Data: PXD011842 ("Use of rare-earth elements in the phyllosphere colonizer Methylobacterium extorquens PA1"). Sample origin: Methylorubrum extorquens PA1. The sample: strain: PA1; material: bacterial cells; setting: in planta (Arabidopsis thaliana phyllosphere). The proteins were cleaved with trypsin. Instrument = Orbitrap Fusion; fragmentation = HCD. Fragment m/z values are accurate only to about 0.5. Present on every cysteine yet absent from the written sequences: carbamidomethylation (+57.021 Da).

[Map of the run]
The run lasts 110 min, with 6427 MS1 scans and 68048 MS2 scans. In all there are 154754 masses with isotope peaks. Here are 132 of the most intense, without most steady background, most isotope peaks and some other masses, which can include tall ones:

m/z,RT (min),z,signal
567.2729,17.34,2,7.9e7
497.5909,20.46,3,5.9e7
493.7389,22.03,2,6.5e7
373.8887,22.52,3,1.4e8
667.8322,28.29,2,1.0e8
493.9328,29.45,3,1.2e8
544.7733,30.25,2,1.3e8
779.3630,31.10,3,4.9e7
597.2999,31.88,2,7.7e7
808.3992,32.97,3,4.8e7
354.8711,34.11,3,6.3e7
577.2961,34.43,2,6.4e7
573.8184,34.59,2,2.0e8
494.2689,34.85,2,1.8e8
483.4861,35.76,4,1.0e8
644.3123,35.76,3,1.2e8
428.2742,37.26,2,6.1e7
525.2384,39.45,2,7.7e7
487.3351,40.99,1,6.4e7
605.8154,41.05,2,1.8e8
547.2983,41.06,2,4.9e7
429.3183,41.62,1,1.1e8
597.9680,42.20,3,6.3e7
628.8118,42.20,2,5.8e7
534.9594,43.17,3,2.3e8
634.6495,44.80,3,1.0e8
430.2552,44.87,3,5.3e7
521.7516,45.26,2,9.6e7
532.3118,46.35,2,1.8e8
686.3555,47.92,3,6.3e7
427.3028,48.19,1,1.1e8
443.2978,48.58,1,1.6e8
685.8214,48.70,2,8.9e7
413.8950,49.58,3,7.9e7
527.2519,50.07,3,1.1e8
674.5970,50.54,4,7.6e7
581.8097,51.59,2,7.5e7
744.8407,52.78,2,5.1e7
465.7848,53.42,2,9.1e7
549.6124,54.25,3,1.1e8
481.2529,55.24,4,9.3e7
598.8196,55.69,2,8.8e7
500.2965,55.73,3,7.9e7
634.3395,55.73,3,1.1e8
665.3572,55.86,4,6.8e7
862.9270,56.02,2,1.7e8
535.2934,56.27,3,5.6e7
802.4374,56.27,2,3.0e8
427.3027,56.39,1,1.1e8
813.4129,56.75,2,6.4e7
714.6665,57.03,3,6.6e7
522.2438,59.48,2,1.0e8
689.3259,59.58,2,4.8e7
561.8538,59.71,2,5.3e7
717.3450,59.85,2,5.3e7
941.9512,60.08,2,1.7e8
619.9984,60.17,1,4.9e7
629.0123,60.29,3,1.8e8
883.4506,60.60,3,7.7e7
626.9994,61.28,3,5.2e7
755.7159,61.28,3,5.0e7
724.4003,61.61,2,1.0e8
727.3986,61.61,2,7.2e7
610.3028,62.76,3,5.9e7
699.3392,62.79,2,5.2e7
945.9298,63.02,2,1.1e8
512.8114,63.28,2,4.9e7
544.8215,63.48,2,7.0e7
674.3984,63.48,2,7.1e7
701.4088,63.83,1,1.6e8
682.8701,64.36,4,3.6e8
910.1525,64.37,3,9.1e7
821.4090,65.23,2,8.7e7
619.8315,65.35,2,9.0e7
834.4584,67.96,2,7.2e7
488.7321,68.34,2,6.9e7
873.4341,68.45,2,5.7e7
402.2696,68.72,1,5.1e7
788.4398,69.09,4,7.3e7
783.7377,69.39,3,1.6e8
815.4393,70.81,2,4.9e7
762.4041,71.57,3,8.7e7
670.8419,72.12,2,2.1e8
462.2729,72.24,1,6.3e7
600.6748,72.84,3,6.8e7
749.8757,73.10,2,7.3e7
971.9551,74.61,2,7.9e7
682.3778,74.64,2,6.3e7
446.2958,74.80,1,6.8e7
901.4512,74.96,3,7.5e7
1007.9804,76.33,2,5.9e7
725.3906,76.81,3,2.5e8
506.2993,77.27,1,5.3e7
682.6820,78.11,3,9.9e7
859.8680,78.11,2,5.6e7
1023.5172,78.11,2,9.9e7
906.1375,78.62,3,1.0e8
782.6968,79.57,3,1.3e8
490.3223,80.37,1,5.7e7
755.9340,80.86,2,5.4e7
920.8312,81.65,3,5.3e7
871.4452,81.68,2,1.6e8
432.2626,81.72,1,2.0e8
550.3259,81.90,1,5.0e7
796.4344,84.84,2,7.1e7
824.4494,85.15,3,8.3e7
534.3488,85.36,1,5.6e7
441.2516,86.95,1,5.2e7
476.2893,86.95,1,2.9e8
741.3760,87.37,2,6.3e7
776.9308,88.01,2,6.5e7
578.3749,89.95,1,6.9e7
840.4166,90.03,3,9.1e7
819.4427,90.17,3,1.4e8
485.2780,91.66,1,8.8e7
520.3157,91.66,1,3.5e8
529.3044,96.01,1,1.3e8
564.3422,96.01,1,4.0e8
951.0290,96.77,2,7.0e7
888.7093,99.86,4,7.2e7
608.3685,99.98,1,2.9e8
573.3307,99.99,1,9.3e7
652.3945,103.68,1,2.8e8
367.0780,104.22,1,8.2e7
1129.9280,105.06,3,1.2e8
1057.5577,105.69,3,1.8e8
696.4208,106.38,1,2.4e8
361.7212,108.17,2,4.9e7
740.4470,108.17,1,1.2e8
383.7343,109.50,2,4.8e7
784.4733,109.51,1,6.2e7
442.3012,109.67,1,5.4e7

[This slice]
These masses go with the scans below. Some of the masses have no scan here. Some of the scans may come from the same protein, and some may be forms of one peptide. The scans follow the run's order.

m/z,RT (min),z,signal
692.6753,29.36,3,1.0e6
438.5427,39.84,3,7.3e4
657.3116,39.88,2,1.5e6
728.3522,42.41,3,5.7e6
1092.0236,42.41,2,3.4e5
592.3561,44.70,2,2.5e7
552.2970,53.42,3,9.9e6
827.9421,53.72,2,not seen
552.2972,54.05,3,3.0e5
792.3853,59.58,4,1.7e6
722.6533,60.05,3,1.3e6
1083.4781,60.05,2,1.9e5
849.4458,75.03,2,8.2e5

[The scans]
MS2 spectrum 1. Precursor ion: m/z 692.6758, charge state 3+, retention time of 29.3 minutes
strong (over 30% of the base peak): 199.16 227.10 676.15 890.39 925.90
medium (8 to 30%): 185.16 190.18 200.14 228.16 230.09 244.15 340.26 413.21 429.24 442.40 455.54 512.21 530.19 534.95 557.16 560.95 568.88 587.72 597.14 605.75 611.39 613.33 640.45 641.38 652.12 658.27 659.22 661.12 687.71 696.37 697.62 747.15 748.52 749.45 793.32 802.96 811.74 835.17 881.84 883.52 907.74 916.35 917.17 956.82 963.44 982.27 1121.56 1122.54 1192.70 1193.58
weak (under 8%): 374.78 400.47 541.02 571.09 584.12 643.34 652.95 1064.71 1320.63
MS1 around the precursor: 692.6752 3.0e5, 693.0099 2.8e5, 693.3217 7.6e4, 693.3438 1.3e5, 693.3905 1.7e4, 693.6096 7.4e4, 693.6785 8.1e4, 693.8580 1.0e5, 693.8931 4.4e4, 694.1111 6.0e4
Marked peaks: 413.21 y3, 748.52 y6, 963.44 y8, 1064.71 y9, 1121.56 y10, 1192.70 y11, 597.14 y11^2, 1320.63 y12, 661.12 y12^2, 696.37 y13^2, 747.15 y14^2, 541.02 y15^3, 890.39 y17^2, 925.90 y18^2, 982.27 y19^2, 227.10 b2, 199.16 a2, 749.45 y6 isotope, 1193.58 y11 isotope
What it could be: {"LLAGTQTAQAGTSQGYDHTR": "99%"}
Source protein: DUF2382 domain-containing protein (BK022_02680, A0A1S1P4M4, Methylorubrum extorquens)

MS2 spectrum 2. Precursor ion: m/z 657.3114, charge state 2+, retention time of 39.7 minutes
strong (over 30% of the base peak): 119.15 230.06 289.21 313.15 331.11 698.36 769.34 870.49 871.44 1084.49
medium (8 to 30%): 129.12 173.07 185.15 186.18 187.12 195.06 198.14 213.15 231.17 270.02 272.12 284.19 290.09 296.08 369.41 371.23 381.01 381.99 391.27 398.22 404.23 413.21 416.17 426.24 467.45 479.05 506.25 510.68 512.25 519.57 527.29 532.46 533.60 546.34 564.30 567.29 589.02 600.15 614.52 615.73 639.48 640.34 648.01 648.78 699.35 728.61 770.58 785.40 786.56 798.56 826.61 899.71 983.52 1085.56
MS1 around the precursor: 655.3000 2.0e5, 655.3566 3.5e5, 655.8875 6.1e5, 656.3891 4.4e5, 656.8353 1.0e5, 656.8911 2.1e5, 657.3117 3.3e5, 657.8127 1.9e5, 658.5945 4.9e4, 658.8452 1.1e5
Marked peaks: 289.21 y2, 404.23 y3, 567.29 y4, 698.36 y5, 769.34 y6, 870.49 y7, 983.52 y8, 1084.49 y9, 230.06 b2, 331.11 b3, 272.12 y2-NH3, 213.15 b2-NH3, 313.15 b3-H2O, 426.24 b4-H2O, 527.29 b5-H2O, 699.35 y5 isotope, 871.44 y7 isotope, 1085.56 y9 isotope
What it could be: {"TQTLTAMYDNR": "99%"}
Source protein: DUF2382 domain-containing protein (BK022_02680, A0A1S1P4M4, Methylorubrum extorquens)

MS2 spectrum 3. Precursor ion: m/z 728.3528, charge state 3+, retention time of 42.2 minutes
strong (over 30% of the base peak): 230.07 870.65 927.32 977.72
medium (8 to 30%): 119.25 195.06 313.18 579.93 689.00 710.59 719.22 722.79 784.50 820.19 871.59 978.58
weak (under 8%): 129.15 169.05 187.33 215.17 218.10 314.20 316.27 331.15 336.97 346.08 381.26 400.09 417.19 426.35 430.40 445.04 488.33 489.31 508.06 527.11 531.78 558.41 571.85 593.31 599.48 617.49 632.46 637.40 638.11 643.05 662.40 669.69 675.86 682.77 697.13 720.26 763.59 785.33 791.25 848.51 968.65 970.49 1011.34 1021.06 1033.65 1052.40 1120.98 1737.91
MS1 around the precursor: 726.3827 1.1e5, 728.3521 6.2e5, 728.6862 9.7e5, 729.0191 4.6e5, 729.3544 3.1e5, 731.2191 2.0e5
Marked peaks: 218.10 y2, 346.08 y3, 417.19 y4, 488.33 y5, 617.49 y6, 579.93 y11^2, 637.40 y12^2, 784.50 y14^2, 820.19 y15^2, 870.65 y16^2, 927.32 y17^2, 977.72 y18^2, 230.07 b2, 331.15 b3, 848.51 b15^2, 129.15 y1-H2O, 313.18 b3-H2O, 426.35 b4-H2O, 689.00 y19-H2O^3 or y19-NH3^3, 719.22 y13^2 or a7
What it could be: {"TQTLTAMYDNRAEAEAAQAK": "99%"}
Source protein: DUF2382 domain-containing protein (BK022_02680, A0A1S1P4M4, Methylorubrum extorquens)

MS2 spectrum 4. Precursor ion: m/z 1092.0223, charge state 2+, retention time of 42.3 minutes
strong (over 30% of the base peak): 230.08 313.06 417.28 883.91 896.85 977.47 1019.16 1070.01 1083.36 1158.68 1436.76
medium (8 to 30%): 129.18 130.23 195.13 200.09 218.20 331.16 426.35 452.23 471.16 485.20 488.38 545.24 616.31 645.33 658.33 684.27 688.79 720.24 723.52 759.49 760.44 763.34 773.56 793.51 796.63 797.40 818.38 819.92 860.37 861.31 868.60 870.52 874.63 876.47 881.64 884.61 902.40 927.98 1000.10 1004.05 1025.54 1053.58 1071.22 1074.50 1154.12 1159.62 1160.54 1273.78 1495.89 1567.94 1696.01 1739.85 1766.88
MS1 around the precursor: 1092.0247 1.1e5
Same neutral mass as scan 3, in a different charge state and at about the same time. The peaks in common include scan 3's b2, b3, y2, y4, y5, y15^2 and y18^2.
Marked peaks: 218.20 y2, 417.28 y4, 488.38 y5, 1158.68 y11, 1273.78 y12, 1436.76 y13, 819.92 y15^2, 1739.85 y16, 977.47 y18^2, 230.08 b2, 331.16 b3, 545.24 b5, 616.31 b6, 1025.54 b9, 1495.89 b13, 1766.88 b16, 883.91 b16^2, 1019.16 b19^2, 129.18 y1-H2O, 313.06 b3-H2O, 426.35 b4-H2O, 870.52 y9-H2O or y16^2, 1083.36 p-H2O^2, 1159.62 y11 isotope
What it could be: {"TQTLTAMYDNRAEAEAAQAK": "99%"}
Source protein: DUF2382 domain-containing protein (BK022_02680, A0A1S1P4M4, Methylorubrum extorquens)

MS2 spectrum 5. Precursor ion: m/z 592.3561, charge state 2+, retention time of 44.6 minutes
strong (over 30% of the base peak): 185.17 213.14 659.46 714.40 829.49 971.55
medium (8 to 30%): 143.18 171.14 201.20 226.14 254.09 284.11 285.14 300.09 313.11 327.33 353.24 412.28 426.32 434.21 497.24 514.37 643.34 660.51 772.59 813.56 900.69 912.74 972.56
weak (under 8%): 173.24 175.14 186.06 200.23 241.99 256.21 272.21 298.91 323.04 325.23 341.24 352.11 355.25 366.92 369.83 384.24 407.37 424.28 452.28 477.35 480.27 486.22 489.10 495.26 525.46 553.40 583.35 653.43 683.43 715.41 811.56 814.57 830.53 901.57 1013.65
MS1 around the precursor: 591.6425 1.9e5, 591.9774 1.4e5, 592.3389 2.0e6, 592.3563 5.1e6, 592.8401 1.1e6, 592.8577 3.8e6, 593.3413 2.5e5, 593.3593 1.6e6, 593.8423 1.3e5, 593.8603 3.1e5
Marked peaks: 434.21 y4, 659.46 y6, 772.59 y7, 829.49 y8, 900.69 y9, 971.55 y10, 213.14 b2, 284.11 b3, 355.25 b4, 412.28 b5, 525.46 b6, 811.56 y8-H2O, 185.17 a2, 256.21 a3, 327.33 a4, 384.24 a5, 583.35 p-H2O^2, 660.51 y6 isotope, 830.53 y8 isotope, 901.57 y9 isotope, 972.56 y10 isotope
What it could be: {"LVAAGIPQSSIK": "99%"}
Source protein: DUF2382 domain-containing protein (BK022_02680, A0A1S1P4M4, Methylorubrum extorquens)

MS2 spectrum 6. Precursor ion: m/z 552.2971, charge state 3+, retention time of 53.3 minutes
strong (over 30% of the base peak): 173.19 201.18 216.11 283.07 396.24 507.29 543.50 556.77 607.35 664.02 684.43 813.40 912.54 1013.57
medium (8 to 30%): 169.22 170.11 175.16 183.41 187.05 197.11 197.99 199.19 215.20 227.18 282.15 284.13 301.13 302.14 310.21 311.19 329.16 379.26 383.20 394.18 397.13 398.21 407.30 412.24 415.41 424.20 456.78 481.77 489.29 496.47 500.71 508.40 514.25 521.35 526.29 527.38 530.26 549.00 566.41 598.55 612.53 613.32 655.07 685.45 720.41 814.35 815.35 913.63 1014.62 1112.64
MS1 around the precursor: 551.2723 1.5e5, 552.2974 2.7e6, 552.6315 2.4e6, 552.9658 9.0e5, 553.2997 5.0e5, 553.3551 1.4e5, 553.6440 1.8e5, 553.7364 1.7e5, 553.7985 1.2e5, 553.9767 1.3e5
Marked peaks: 175.16 y1, 526.29 y4, 613.32 y5, 684.43 y6, 813.40 y7, 407.30 y7^2, 912.54 y8, 456.78 y8^2, 1013.57 y9, 507.29 y9^2, 1112.64 y10, 556.77 y10^2, 607.35 y11^2, 664.02 y12^2, 720.41 y13^2, 216.11 b3, 329.16 b4, 543.50 b6, 655.07 y12-H2O^2, 311.19 b4-H2O, 527.38 y4 isotope, 685.45 y6 isotope, 814.35 y7 isotope, 913.63 y8 isotope, 1014.62 y9 isotope
What it could be: {"GGTLLTVTVEASHVDR": "99%"}
Source protein: DUF2382 domain-containing protein (BK022_02680, A0A1S1P4M4, Methylorubrum extorquens)

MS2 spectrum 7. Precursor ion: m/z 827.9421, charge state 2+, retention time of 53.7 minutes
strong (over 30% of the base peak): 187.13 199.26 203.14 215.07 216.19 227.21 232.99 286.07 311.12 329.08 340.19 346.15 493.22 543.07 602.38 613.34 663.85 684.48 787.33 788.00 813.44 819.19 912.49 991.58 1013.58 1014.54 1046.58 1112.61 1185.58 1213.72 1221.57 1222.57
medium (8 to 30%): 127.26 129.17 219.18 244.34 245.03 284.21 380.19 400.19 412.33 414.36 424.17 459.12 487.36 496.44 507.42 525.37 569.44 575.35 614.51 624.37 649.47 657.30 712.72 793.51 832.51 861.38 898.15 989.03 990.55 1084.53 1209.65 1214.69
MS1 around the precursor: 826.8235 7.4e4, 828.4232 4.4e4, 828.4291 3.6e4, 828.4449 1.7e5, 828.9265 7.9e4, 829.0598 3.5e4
The same neutral mass as scan 6, at another charge and at about the same time. The peaks in common include that scan's y5, y6, y7, y8, y9, y9^2, y10 and y12^2.
Marked peaks: 613.34 y5, 684.48 y6, 813.44 y7, 912.49 y8, 1013.58 y9, 507.42 y9^2, 1112.61 y10, 1213.72 y11, 663.85 y12^2, 424.17 b5-H2O, 525.37 b6-H2O, 624.37 b7-H2O, 414.36 a5, 819.19 p-H2O^2, 1014.54 y9 isotope, 1214.69 y11 isotope
What it could be: {"GGTLLTVTVEASHVDR": "99%"}
Source protein: DUF2382 domain-containing protein (BK022_02680, A0A1S1P4M4, Methylorubrum extorquens)

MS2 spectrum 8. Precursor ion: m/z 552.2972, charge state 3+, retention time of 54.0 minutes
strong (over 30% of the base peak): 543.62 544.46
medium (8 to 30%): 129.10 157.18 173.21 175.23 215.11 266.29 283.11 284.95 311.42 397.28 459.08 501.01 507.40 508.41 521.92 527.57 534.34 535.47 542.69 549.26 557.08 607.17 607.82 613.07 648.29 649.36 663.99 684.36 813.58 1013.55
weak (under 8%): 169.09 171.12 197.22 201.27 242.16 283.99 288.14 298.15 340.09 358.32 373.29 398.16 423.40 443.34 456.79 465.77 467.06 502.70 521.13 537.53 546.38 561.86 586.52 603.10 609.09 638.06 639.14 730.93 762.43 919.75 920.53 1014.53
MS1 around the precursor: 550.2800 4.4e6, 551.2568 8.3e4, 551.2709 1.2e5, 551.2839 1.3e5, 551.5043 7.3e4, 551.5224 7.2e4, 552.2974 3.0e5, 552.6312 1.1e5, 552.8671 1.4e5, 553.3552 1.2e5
Same neutral mass as scan 7, in a different charge state and at about the same time. Recurring here: scan 7's y6, y7, y9, y9^2 and y12^2.
Marked peaks: 175.23 y1, 684.36 y6, 813.58 y7, 456.79 y8^2, 1013.55 y9, 507.40 y9^2, 557.08 y10^2, 607.17 y11^2, 663.99 y12^2, 543.62 b6, 521.92 b11^2, 157.18 y1-H2O, 544.46 b6 isotope, 1014.53 y9 isotope
What it could be: {"GGTLLTVTVEASHVDR": "99%"}
Source protein: DUF2382 domain-containing protein (BK022_02680, A0A1S1P4M4, Methylorubrum extorquens)

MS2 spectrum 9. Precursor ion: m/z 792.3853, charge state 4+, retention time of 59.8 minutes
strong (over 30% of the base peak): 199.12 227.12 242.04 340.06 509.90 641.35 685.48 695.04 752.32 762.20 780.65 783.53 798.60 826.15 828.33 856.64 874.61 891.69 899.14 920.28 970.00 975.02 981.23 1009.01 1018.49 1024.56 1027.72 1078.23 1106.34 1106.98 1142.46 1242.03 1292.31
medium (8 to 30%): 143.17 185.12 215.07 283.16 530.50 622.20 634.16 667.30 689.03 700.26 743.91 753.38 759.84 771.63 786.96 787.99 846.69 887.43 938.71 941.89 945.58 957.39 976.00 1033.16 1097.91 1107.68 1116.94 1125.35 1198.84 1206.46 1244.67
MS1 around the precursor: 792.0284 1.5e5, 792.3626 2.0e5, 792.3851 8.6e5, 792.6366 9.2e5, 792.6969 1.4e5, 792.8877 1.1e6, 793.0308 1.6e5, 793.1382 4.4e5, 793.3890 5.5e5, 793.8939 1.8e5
Against scan 1, this peptide measures about 1090.51 Da heavier. The peaks in common include scan 1's b2. Moved by the same mass, divided by the ion's charge: scan 1's y12^2 to 1206.46 (y22^2 here), y13^2 to 1242.03 (y23^2 here), y14^2 to 1292.31 (y24^2 here).
Marked peaks: 891.69 y15^2, 920.28 y16^2, 1027.72 y18^2, 1078.23 y19^2, 1106.98 y20^2, 1206.46 y22^2, 1242.03 y23^2, 828.33 y23^3, 1292.31 y24^2, 957.39 y27^3, 227.12 b2, 970.00 b28^3, 667.30 b7-H2O, 199.12 a2, 685.48 b7 or y18^3, 1018.49 y29^3 or y18-H2O^2, 1142.46 y21^2 or b22-H2O^2
What it could be: {"LLAGTQTAQAGTSQGYDHTRDEGGFWASLK": "99%"}
Source protein: DUF2382 domain-containing protein (BK022_02680, A0A1S1P4M4, Methylorubrum extorquens)

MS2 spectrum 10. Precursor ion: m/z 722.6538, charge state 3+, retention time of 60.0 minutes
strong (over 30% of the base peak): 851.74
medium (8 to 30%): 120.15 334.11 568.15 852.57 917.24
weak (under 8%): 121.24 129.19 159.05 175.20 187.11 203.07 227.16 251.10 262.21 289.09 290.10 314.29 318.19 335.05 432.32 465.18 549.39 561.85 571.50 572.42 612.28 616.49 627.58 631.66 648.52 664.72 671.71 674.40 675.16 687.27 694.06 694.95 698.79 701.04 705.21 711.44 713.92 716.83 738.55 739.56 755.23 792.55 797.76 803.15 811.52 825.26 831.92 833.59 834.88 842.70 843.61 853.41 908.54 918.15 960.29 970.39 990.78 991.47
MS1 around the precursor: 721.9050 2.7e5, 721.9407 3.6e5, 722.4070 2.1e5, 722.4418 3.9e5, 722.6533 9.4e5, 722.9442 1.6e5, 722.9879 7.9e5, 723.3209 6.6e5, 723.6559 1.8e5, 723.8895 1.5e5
Marked peaks: 175.20 y1, 432.32 y4, 648.52 y6, 811.52 y7, 616.49 y10^2, 738.55 y12^2, 851.74 y14^2, 568.15 y14^3, 187.11 b2, 334.11 b3, 159.05 a2, 917.24 y15^2 or b8-H2O, 120.15 imm(F)
What it could be: {"DAFMPEEDRYTYSEGLSR": "99%"}
Source protein: DUF2382 domain-containing protein (BK022_02680, A0A1S1P4M4, Methylorubrum extorquens)

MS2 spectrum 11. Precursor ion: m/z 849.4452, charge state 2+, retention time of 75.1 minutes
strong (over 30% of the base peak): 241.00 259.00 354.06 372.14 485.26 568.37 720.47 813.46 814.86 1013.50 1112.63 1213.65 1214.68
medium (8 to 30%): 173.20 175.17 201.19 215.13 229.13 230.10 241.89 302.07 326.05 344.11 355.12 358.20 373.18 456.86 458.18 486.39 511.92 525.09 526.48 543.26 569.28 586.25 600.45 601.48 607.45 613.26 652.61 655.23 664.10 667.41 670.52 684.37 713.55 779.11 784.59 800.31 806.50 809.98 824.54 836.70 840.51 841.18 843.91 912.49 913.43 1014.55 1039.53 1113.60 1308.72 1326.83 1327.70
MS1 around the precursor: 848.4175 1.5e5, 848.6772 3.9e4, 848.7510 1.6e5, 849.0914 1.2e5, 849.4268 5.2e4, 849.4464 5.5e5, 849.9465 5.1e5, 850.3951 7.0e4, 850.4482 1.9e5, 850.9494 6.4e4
Relative to scan 8, the neutral mass is about 43.01 Da heavier. The peaks in common include scan 8's y1, y6, y7, y8^2, y9, y11^2 and y12^2. Moved by the same mass: scan 8's b6 to 586.25.
Marked peaks: 175.17 y1, 613.26 y5, 684.37 y6, 813.46 y7, 912.49 y8, 456.86 y8^2, 1013.50 y9, 1112.63 y10, 1213.65 y11, 607.45 y11^2, 1326.83 y12, 664.10 y12^2, 720.47 y13^2, 259.00 b3, 372.14 b4, 485.26 b5, 586.25 b6, 1308.72 y12-H2O, 241.00 b3-H2O, 568.37 b6-H2O, 667.41 b7-H2O, 344.11 a4, 840.51 p-H2O^2, 373.18 b4 isotope, 486.39 b5 isotope, 569.28 b6-H2O isotope, 913.43 y8 isotope, 1113.60 y10 isotope, 1214.68 y11 isotope, 1327.70 y12 isotope
What it could be: {"(carb)-GGTLLTVTVEASHVDR": "90%"}
Source protein: DUF2382 domain-containing protein (BK022_02680, A0A1S1P4M4, Methylorubrum extorquens)

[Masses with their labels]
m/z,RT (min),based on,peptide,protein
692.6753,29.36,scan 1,LLAGTQTAQAGTSQGYDHTR,DUF2382 domain-containing protein (A0A1S1P4M4)
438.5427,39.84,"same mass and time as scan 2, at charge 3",TQTLTAMYDNR,DUF2382 domain-containing protein (A0A1S1P4M4)
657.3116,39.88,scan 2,TQTLTAMYDNR,DUF2382 domain-containing protein (A0A1S1P4M4)
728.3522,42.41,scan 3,TQTLTAMYDNRAEAEAAQAK,DUF2382 domain-containing protein (A0A1S1P4M4)
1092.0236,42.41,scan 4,TQTLTAMYDNRAEAEAAQAK,DUF2382 domain-containing protein (A0A1S1P4M4)
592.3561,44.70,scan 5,LVAAGIPQSSIK,DUF2382 domain-containing protein (A0A1S1P4M4)
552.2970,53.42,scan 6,GGTLLTVTVEASHVDR,DUF2382 domain-containing protein (A0A1S1P4M4)
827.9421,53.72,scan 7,GGTLLTVTVEASHVDR,DUF2382 domain-containing protein (A0A1S1P4M4)
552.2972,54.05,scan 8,GGTLLTVTVEASHVDR,DUF2382 domain-containing protein (A0A1S1P4M4)
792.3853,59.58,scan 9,LLAGTQTAQAGTSQGYDHTRDEGGFWASLK,DUF2382 domain-containing protein (A0A1S1P4M4)
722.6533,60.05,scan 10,DAFMPEEDRYTYSEGLSR,DUF2382 domain-containing protein (A0A1S1P4M4)
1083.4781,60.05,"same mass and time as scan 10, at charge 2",DAFMPEEDRYTYSEGLSR,DUF2382 domain-containing protein (A0A1S1P4M4)
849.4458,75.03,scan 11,(carb)-GGTLLTVTVEASHVDR,DUF2382 domain-containing protein (A0A1S1P4M4)

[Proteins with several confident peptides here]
- Scans 1, 2, 3, 4, 5, 6, 7, 8, 9, 10 and 11: 7 peptides of DUF2382 domain-containing protein (BK022_02680, A0A1S1P4M4, Methylorubrum extorquens). These scans cover residues 2-97 of its 294 residues.